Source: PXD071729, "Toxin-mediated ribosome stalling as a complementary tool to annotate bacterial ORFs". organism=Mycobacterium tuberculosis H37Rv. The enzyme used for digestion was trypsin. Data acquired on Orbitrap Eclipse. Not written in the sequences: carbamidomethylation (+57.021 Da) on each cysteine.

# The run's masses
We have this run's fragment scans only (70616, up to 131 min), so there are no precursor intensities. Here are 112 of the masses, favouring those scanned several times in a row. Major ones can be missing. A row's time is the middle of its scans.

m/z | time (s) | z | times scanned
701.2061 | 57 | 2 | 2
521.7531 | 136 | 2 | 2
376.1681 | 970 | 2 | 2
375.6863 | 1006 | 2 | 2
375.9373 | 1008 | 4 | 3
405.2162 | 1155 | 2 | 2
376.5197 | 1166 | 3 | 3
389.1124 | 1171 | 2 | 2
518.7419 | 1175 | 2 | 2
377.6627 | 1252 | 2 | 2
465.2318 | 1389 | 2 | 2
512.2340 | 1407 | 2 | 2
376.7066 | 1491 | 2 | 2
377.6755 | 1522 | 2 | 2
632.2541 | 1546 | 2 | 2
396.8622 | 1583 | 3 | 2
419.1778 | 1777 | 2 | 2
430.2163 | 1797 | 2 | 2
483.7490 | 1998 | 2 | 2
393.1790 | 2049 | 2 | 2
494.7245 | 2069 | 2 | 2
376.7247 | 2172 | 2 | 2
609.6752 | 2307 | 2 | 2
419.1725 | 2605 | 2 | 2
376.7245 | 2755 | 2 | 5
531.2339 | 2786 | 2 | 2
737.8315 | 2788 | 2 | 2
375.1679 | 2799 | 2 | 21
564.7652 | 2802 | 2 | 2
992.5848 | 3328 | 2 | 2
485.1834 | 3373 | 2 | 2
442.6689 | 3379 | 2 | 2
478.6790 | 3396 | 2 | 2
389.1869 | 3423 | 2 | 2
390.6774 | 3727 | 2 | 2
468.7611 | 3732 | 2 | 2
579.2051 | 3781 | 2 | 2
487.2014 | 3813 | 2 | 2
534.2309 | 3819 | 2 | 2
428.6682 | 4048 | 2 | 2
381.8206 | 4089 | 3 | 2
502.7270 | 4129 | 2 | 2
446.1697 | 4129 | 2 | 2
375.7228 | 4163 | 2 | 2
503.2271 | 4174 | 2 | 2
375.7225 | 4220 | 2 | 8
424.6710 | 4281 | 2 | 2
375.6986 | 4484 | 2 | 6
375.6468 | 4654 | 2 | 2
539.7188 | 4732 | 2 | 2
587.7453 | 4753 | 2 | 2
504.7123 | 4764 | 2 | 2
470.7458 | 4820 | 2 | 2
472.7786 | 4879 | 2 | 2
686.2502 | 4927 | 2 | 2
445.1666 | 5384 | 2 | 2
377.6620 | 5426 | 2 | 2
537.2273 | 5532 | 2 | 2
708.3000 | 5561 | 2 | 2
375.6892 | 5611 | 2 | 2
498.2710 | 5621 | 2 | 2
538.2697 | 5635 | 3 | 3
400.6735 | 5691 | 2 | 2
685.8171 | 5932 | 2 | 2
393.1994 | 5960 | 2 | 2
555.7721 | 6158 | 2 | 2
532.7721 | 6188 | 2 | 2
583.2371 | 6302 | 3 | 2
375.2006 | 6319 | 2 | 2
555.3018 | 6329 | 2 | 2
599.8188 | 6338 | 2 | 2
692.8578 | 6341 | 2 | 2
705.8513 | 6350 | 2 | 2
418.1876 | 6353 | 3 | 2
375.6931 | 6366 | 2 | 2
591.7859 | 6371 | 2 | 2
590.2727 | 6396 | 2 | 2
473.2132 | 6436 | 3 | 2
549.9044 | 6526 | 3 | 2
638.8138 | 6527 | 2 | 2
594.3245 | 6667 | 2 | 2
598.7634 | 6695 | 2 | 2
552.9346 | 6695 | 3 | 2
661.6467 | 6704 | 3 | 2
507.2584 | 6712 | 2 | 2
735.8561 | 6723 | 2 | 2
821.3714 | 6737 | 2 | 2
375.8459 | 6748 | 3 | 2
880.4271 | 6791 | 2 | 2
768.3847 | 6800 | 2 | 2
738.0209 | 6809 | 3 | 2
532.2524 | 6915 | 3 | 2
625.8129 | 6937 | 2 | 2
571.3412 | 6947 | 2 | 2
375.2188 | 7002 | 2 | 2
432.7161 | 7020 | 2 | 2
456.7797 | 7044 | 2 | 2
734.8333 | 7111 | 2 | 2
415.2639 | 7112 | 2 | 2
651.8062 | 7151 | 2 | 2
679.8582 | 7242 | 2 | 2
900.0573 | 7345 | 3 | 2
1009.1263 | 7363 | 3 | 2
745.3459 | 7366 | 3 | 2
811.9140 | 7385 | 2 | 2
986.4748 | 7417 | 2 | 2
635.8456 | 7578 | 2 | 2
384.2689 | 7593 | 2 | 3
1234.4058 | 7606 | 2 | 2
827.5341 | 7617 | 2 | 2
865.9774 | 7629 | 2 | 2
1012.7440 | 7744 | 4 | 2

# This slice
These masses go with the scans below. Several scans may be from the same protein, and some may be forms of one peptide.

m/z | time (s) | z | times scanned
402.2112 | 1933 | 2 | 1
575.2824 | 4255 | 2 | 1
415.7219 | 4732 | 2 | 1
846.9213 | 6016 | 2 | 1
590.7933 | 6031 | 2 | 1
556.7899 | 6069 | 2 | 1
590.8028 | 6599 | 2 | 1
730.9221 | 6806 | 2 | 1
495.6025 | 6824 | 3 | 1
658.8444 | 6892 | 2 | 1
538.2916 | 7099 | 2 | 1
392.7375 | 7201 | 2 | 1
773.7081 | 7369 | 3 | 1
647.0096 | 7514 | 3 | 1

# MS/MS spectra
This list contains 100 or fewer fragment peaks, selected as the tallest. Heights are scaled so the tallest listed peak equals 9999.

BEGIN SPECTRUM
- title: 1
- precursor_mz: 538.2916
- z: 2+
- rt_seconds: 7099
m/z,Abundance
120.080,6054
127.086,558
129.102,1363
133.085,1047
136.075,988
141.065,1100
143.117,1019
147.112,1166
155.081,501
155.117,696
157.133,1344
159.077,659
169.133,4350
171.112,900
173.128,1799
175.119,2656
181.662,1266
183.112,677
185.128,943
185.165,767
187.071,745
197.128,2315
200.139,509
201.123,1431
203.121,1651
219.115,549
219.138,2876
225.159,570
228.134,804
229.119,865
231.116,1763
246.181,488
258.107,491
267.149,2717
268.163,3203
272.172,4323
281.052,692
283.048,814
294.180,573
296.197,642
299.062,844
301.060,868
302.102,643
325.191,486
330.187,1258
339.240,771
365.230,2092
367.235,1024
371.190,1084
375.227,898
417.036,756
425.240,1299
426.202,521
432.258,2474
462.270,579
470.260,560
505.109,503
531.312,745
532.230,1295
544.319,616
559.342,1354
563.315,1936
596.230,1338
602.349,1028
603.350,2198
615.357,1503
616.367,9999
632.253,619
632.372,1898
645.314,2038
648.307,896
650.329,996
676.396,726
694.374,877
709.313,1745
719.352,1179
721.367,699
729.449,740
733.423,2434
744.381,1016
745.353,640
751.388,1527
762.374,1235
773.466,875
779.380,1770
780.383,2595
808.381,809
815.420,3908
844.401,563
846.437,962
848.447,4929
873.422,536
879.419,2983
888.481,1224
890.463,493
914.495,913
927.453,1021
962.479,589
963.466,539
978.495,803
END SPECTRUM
Fragment annotation: {"175.119": "y1 +R", "462.270": "y4 +SLS", "563.315": "y5 +T", "676.396": "y6 +L", "733.423": "y7 +G", "848.447": "y8 +D", "228.134": "b3 +GAV", "330.187": "y6-NH3²⁺", "200.139": "a3"}
First choice: GAVDGLTSLSR
Posterior probability: 90%

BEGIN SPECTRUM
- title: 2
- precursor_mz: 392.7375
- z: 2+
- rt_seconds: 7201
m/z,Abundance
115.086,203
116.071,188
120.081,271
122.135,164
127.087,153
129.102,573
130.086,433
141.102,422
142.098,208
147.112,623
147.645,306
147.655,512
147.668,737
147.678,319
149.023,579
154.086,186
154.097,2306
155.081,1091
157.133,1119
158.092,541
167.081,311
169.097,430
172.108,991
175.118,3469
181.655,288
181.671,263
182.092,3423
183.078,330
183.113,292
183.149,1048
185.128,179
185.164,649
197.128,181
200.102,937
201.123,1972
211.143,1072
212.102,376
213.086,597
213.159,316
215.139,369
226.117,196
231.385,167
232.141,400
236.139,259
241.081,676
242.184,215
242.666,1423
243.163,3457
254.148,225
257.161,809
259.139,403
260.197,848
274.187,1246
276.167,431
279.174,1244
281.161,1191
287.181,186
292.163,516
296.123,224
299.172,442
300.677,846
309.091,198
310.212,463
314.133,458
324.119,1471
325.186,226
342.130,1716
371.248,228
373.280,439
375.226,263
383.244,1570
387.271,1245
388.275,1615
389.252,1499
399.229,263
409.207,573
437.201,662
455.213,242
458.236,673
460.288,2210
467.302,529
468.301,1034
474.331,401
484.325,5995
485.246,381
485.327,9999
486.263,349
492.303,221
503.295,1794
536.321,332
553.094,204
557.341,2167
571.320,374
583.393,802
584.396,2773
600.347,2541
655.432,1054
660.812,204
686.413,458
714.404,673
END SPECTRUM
Fragment annotation: {"175.118": "y1 +R", "276.167": "y2 +T", "389.252": "y3 +L", "503.295": "y4 +N", "600.347": "y5 +P", "300.677": "y5²⁺", "185.128": "b2 +AL", "158.092": "y1-NH3", "259.139": "y2-NH3", "486.263": "y4-NH3", "292.163": "y5-NH3²⁺", "157.133": "a2"}
First choice: ALPNLTR
Posterior probability: 90%
Probable second peptide in the scan: QAVPLVR, charge 2, m/z 391.75; its peaks: b2 200.102, y2 274.187, b3 299.172, y3 387.271, y4 484.325, y5 583.393

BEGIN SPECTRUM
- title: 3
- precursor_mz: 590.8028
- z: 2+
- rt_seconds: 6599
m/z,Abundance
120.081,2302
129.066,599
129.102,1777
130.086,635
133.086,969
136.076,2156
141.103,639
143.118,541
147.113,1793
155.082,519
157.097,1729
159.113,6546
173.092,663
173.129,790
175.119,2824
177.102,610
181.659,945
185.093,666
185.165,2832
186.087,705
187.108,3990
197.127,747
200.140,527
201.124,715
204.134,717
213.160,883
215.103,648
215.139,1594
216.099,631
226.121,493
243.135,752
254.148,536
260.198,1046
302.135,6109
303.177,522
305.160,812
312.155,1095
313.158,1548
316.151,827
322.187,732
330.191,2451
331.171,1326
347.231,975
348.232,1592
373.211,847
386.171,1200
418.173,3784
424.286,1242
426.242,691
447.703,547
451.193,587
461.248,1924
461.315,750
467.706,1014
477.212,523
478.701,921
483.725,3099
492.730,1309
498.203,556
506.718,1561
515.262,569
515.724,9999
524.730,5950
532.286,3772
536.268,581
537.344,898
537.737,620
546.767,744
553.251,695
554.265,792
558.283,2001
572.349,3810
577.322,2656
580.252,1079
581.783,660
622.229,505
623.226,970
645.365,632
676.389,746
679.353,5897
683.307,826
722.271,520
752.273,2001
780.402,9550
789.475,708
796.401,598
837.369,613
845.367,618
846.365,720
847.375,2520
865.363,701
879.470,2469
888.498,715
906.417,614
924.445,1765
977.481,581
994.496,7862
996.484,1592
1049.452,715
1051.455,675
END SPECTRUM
Fragment annotation: {"175.119": "y1 +R", "303.177": "y2 +Q", "461.248": "y4 +SA", "532.286": "y5 +A", "679.353": "y6 +F", "780.402": "y7 +T", "879.470": "y8 +V", "994.496": "y9 +D", "187.108": "b2 +SV", "302.135": "b3 +D", "515.262": "y5-NH3", "331.171": "y6-H2O²⁺", "159.113": "a2", "316.151": "internal DVT", "120.081": "imm F"}
First choice: SVDVTFASAQR
Posterior probability: 99%

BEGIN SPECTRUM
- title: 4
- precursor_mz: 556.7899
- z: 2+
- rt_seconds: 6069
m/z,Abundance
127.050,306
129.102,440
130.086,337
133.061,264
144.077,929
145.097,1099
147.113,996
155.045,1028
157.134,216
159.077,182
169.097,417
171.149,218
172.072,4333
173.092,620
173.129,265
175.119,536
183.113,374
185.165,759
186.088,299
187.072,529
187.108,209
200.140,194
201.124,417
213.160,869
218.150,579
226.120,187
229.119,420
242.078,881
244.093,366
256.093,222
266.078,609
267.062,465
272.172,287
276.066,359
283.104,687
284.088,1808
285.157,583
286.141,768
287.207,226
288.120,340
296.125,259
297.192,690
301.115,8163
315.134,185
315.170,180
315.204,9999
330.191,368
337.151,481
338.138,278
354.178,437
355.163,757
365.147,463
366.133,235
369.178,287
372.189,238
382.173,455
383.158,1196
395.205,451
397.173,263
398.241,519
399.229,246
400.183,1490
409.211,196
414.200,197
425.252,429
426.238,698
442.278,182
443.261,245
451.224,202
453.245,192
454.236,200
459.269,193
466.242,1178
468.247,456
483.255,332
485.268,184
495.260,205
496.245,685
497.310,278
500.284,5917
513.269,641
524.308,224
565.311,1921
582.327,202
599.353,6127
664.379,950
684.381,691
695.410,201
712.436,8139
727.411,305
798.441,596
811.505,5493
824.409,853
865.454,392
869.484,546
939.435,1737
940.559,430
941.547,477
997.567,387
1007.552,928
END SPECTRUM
Fragment annotation: {"175.119": "y1 +R", "272.172": "y2 +P", "442.278": "y4 +GI", "727.411": "y7 +DAV", "798.441": "y8 +A", "869.484": "y9 +A", "244.093": "b2 +DQ", "315.134": "b3 +A", "425.252": "y4-NH3", "426.238": "y9-H2O²⁺"}
First choice: DQAADAVGIPR
Posterior probability: 90%
Probable second peptide in the scan: NGEVLVGQPAK, charge 2, m/z 556.31; its peaks: y1 147.113, b2 172.072, y2 218.150, b3 301.115, y3 315.204, b4 400.183, y4 443.261, y5 500.284, b5 513.269, y6 599.353, y7 712.436, y8 811.505, y10 997.567

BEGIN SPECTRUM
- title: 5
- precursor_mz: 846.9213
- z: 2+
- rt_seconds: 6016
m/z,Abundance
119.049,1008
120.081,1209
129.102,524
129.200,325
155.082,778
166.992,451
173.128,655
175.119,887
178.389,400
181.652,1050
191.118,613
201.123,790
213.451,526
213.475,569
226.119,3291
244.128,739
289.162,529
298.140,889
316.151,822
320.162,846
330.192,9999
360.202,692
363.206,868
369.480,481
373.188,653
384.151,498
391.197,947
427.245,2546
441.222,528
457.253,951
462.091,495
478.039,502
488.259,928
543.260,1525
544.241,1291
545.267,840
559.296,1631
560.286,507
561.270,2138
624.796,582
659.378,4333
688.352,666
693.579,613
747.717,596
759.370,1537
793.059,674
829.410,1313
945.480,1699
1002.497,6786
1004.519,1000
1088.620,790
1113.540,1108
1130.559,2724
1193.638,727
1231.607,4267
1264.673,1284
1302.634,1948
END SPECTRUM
Fragment annotation: {"175.119": "y1 +R", "289.162": "y2 +N", "360.202": "y3 +A", "488.259": "y4 +Q", "559.296": "y5 +A", "759.370": "y7 +AE", "945.480": "y9 +VS", "1002.497": "y10 +G", "1130.559": "y11 +Q", "1231.607": "y12 +T", "1302.634": "y13 +A", "244.128": "b3 +ATA", "391.197": "b4 +F", "1113.540": "y11-NH3", "155.082": "b2-H2O", "226.119": "b3-H2O", "373.188": "b4-H2O", "545.267": "b6-H2O", "829.410": "b9-H2O", "363.206": "a4", "320.162": "internal TAF", "120.081": "imm F"}
First choice: ATAFATQGVSAEAQANR
Posterior probability: 99%

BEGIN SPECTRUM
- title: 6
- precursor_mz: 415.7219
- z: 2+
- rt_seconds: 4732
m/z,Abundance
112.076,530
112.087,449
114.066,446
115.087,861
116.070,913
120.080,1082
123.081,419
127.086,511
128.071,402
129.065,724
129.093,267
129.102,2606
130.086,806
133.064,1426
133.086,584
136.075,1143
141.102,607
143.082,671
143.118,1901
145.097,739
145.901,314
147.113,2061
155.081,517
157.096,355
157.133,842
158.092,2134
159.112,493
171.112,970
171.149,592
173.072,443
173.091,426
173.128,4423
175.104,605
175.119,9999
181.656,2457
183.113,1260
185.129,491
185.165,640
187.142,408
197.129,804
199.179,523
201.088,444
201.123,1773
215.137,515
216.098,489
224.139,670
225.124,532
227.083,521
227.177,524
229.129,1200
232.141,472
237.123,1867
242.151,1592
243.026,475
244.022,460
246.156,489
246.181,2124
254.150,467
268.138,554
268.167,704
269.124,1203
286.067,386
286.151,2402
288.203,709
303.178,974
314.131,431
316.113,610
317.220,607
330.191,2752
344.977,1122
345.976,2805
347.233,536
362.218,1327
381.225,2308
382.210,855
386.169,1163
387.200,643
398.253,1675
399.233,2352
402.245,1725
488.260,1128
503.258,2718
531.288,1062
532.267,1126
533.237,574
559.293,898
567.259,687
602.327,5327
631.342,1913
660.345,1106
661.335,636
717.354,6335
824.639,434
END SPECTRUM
Fragment annotation: {"175.119": "y1 +R", "303.178": "y2 +Q", "402.245": "y3 +V", "531.288": "y4 +E", "602.327": "y5 +A", "717.354": "y6 +D", "158.092": "y1-NH3", "286.151": "y2-NH3", "201.123": "a2", "316.113": "internal DAE", "112.087": "imm R-NH3"}
First choice: IDAEVQR
Posterior probability: 99%

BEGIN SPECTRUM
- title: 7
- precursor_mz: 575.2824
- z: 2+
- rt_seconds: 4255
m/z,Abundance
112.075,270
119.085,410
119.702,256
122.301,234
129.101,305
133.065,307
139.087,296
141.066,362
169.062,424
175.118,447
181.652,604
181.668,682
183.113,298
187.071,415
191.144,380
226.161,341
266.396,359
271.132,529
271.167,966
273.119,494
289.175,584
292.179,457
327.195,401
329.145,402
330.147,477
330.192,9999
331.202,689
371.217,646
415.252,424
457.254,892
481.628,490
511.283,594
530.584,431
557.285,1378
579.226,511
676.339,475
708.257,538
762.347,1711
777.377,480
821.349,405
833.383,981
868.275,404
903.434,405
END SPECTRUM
Fragment annotation: -
First choice: unidentified

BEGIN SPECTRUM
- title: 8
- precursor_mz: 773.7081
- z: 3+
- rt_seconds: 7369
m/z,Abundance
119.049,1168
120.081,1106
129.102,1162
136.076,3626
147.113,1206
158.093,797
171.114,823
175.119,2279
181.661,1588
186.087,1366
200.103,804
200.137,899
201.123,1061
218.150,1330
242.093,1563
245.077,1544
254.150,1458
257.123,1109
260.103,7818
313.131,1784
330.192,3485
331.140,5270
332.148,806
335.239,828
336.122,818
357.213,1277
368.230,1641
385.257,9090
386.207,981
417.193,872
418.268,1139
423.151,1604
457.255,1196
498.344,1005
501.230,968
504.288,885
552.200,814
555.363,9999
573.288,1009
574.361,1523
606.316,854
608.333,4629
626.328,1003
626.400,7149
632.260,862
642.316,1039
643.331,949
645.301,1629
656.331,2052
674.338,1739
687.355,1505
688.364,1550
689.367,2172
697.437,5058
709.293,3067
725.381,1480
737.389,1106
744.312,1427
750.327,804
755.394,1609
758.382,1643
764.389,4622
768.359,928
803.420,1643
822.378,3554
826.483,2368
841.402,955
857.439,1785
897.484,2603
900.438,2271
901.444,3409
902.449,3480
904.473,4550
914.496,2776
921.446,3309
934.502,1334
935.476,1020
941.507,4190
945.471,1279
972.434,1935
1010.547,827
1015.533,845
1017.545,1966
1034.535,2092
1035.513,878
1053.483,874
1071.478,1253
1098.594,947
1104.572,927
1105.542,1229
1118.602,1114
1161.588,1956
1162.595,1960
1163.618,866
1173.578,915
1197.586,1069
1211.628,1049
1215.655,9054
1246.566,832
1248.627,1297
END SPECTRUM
Fragment annotation: {"175.119": "y1 +R", "385.257": "y3 +PL", "498.344": "y4 +I", "555.363": "y5 +G", "626.400": "y6 +A", "697.437": "y7 +A", "826.483": "y8 +E", "941.507": "y9 +D", "1104.572": "y10 +Y", "1161.588": "y11 +G", "1248.627": "y12 +S", "386.207": "b4", "501.230": "b5 +D", "744.312": "b7 +QD", "972.434": "b9 +LD", "158.093": "y1-NH3", "368.230": "y3-NH3", "901.444": "y17-NH3²⁺", "254.150": "b3-H2O", "1053.483": "b10-H2O", "200.103": "internal AAG", "336.122": "internal GYD", "423.151": "internal SGYD", "136.076": "imm Y", "1162.595": "y11 isotope"}
First choice: ASLNDQDLDVSGYDEAAGIPLR
Posterior probability: 99%

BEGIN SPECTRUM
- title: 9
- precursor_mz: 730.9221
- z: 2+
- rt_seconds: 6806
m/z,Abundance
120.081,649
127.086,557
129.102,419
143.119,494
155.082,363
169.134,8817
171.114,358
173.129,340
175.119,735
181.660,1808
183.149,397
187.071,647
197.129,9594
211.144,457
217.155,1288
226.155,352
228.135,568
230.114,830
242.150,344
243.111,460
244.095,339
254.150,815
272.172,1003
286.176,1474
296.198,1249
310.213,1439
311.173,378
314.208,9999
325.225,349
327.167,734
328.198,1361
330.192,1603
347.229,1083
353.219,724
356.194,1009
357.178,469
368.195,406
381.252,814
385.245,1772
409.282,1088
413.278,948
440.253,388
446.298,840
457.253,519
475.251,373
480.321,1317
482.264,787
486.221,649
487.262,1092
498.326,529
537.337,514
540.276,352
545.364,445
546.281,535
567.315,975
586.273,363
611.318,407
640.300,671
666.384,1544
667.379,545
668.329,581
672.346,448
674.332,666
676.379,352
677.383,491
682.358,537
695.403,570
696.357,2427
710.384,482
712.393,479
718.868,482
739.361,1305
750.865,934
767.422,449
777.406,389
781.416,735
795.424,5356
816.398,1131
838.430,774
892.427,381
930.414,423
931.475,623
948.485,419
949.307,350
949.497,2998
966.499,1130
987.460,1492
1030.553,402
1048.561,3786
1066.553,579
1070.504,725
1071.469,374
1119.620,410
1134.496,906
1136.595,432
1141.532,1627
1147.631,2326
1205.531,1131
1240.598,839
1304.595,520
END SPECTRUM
Fragment annotation: {"217.155": "y2 +VV", "314.208": "y3 +P", "413.278": "y4 +V", "197.129": "b2 +VP", "310.213": "b3 +I", "409.282": "b4 +V", "480.321": "b5 +A", "537.337": "b6 +G", "666.384": "b7 +E", "795.424": "b8 +E", "949.497": "b10 +PG", "1048.561": "b11 +V", "1147.631": "b12 +V", "296.198": "y3-H2O", "777.406": "b8-H2O", "1030.553": "b11-H2O", "169.134": "a2", "127.086": "internal PG-CO", "143.119": "internal VA-CO", "155.082": "internal PG", "171.114": "internal VA", "183.149": "internal PI-CO", "187.071": "internal GE", "211.144": "internal PI", "228.135": "internal VAG", "254.150": "internal PGV", "353.219": "internal PGVV", "357.178": "internal VAGE", "381.252": "internal PIVA", "567.315": "internal PIVAGE"}
First choice: VPIVAGEEPGVVPVV
Posterior probability: 99%
Probable second peptide in the scan: GAGGLPSAAIGGGVAVGEPVVAM[+15.9949]GNSGGQGGTPR, charge 4, m/z 731.12; its peaks: y1 175.119, b4 243.111, y2 272.172, b5 356.194, y5 487.262, b7 540.276, b8 611.318, y7 672.346, b9 682.358, y9 816.398, b13 966.499, y11 987.460, y12 1134.496, y13 1205.531

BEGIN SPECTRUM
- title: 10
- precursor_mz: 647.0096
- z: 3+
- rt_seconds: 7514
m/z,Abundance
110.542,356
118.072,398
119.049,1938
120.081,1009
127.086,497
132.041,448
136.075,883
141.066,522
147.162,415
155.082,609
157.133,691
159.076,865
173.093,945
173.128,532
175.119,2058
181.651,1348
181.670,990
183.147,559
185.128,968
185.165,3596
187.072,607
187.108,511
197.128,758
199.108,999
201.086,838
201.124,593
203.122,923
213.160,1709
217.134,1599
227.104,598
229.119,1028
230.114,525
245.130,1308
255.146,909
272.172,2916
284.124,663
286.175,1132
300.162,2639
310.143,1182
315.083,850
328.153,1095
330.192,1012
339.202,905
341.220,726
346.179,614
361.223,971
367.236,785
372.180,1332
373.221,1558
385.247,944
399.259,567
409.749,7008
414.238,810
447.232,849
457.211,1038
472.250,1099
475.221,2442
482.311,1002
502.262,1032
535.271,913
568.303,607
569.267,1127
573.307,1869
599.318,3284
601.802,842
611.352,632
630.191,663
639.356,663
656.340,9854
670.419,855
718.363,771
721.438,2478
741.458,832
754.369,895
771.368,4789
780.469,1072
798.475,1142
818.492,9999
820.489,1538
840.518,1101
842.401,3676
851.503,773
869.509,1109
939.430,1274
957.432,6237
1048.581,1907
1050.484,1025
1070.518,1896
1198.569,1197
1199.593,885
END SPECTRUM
Fragment annotation: {"175.119": "y1 +R", "272.172": "y2 +P", "373.221": "y3 +T", "502.262": "y4 +E", "599.318": "y5 +P", "300.162": "y5²⁺", "656.340": "y6 +G", "771.368": "y7 +D", "842.401": "y8 +A", "957.432": "y9 +D", "1070.518": "y10 +I", "1198.569": "y12 +GA", "213.160": "b2 +IV", "385.247": "b4 +TA", "670.419": "b7 +LAT", "741.458": "b8 +A", "798.475": "b9 +G", "869.509": "b10 +A", "255.146": "y2-NH3", "939.430": "y9-H2O", "367.236": "b4-H2O", "780.469": "b9-H2O", "851.503": "b10-H2O", "185.165": "a2", "127.086": "internal GP-CO", "155.082": "internal GP", "157.133": "internal AL-CO", "159.076": "internal DA-CO", "173.093": "internal TA", "173.128": "internal VT-CO", "185.128": "internal AL", "187.072": "internal DA", "199.108": "internal TP", "201.124": "internal VT", "227.104": "internal PE", "229.119": "internal ID", "230.114": "internal TAG", "284.124": "internal GPE", "286.175": "internal TAL", "310.143": "internal PET-H2O", "328.153": "internal PET"}
First choice: IVTALATAGAIDADGPETPR
Posterior probability: 99%
Probable second peptide in the scan: FPTEPPAAPLPR, charge 2, m/z 646.85; its peaks: b2 245.130, b3 346.179, b4 475.221, y4 482.311, y7 721.438, y8 818.492, y10 1048.581

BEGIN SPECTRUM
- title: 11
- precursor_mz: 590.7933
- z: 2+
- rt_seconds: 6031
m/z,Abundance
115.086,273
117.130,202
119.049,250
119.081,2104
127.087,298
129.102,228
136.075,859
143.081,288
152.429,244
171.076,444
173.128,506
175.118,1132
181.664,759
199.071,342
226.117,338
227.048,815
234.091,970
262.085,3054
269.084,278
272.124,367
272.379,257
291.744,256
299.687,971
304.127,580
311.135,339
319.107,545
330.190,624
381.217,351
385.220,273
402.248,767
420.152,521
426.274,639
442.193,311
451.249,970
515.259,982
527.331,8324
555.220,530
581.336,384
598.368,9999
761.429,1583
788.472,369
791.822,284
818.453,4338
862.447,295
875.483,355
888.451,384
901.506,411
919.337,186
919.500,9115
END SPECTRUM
Fragment annotation: {"175.118": "y1 +R", "402.248": "y3 +VQ", "598.368": "y5 +PV", "299.687": "y5²⁺", "761.429": "y6 +Y", "381.217": "y6²⁺", "818.453": "y7 +G", "919.500": "y8 +T", "262.085": "b2 +TC", "420.152": "b4 +TG", "385.220": "y3-NH3", "581.336": "y5-NH3", "451.249": "y8-H2O²⁺", "234.091": "a2", "319.107": "internal CTG", "136.075": "imm Y"}
First choice: TCTGYPVVQR
Posterior probability: 99%

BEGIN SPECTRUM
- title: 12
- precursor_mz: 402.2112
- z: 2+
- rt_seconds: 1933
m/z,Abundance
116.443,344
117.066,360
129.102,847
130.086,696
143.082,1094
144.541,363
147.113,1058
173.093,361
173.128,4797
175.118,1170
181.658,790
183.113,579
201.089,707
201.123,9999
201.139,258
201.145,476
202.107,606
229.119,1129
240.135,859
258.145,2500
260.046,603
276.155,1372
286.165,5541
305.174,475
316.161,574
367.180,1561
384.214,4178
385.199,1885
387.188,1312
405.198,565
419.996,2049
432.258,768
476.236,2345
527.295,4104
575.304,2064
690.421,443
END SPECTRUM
Fragment annotation: {"147.113": "y1 +K", "276.155": "y2 +E", "405.198": "y3 +E", "476.236": "y4 +A", "575.304": "y5 +V", "229.119": "b2 +DL", "129.102": "y1-H2O", "130.086": "y1-NH3", "258.145": "y2-H2O", "387.188": "y3-H2O", "201.123": "a2"}
First choice: DLVAEEK
Posterior probability: 99%

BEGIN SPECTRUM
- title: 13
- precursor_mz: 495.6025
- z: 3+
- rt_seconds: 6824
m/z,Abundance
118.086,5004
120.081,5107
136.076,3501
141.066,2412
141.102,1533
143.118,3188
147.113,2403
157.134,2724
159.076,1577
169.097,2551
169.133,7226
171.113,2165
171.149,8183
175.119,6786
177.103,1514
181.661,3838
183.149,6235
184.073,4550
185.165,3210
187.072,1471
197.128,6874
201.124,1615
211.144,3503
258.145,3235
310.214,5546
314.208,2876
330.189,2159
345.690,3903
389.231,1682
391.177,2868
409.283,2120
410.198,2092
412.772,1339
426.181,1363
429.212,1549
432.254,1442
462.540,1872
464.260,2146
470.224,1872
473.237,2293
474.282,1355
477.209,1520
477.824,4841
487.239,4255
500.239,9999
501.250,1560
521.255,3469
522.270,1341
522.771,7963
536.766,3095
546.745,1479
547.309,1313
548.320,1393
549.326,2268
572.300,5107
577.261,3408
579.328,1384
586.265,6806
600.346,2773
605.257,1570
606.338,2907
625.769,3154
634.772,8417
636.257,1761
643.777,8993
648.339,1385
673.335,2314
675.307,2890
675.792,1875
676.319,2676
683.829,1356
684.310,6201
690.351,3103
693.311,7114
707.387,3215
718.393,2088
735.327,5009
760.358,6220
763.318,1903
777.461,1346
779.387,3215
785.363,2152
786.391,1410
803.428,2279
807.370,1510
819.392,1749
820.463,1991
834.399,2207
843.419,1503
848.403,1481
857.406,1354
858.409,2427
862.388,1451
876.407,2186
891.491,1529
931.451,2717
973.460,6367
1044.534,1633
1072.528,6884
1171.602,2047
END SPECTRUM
Relative to scan 9, this peptide measures about 23.96 Da heavier. Shared peaks include scan 9's b2, b3, b4 and y3. Shifted by that mass: scan 9's b7 to 690.351, b8 to 819.392, b10 to 973.460, b11 to 1072.528, b12 to 1171.602.
Fragment annotation: {"118.086": "y1 +V", "314.208": "y3 +PV", "197.128": "b2 +VP", "310.214": "b3 +I", "409.283": "b4 +V", "690.351": "b7 +AGE[+23.9581]", "819.392": "b8 +E", "973.460": "b10 +PG", "1072.528": "b11 +V", "1171.602": "b12 +V", "777.461": "y8-H2O", "169.133": "a2", "1044.534": "a11"}
First choice: VPIVAGEEPGVVPVV with an aluminium ion in place of three protons (+23.958 Da); the site is not settled
Posterior probability: 90%

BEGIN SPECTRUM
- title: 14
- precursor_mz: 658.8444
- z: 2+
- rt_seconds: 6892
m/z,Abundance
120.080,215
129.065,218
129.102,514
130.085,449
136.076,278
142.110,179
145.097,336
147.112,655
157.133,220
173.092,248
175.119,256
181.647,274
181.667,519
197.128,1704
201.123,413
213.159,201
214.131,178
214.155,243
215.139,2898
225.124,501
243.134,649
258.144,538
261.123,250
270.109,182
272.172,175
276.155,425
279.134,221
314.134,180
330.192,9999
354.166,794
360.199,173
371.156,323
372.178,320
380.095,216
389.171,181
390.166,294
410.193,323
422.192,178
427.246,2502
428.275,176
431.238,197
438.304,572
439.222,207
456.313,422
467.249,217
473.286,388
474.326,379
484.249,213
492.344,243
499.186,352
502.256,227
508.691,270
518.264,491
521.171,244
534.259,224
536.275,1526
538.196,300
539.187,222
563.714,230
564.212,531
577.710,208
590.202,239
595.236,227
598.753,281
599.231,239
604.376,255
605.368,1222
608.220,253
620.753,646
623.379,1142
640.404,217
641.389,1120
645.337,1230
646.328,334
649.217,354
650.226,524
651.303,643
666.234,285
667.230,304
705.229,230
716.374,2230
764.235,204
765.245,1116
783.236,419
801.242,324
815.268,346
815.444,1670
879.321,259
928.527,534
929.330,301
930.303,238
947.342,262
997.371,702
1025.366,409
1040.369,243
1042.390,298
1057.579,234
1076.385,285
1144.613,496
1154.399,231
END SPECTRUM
Fragment annotation: {"175.119": "y1 +R", "360.199": "y4 +AGG", "473.286": "y5 +L", "645.337": "y7 +GD", "716.374": "y8 +A", "815.444": "y9 +V", "928.527": "y10 +L", "1057.579": "y11 +E", "1144.613": "y12 +S", "173.092": "b2 +TA", "389.171": "b4 +SE", "502.256": "b5 +L", "214.131": "y2-H2O", "371.156": "b4-H2O", "484.249": "b5-H2O", "145.097": "a2"}
First choice: TASELVAGDLAGGR
Posterior probability: 99%

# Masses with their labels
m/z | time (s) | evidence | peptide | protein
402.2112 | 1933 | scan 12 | DLVAEEK | Rv0898c
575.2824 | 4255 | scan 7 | unassigned | -
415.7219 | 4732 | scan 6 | IDAEVQR | pepN
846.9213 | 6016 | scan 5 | ATAFATQGVSAEAQANR | lpqR
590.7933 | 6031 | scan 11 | TCTGYPVVQR | sseA
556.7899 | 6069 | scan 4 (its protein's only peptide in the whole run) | DQAADAVGIPR | Transcriptional regulator (O06195) (rests on one peptide)
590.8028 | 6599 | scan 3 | SVDVTFASAQR | lpqR
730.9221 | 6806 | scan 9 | VPIVAGEEPGVVPVV | sseA
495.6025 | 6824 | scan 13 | VPIVAGEEPGVVPVV + an aluminium ion in place of three protons (+23.958 Da) (site open) | sseA
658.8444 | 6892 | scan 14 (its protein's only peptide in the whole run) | TASELVAGDLAGGR | gpgS (rests on one peptide)
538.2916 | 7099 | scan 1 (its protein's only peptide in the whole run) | GAVDGLTSLSR | mce4C (rests on one peptide)
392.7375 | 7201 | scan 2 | ALPNLTR | pepN
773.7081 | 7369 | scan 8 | ASLNDQDLDVSGYDEAAGIPLR | pepN
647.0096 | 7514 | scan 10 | IVTALATAGAIDADGPETPR | pepN

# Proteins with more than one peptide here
- Scans 2, 6, 8 and 10: 4 peptides of Aminopeptidase N (pepN, L7N655). These scans cover residues 2-8, 69-90 and 697-723 of its 861 residues.
- Scans 3 and 5: 2 peptides of D-alanyl-D-alanine dipeptidase (lpqR, O53850). These scans cover residues 164-174 and 201-217 of its 256 residues.
- Scans 9, 11 and 13: 2 peptides of Putative thiosulfate sulfurtransferase SseA (sseA, P9WHF7). These scans cover residues 144-153 and 283-297 of its 297 residues.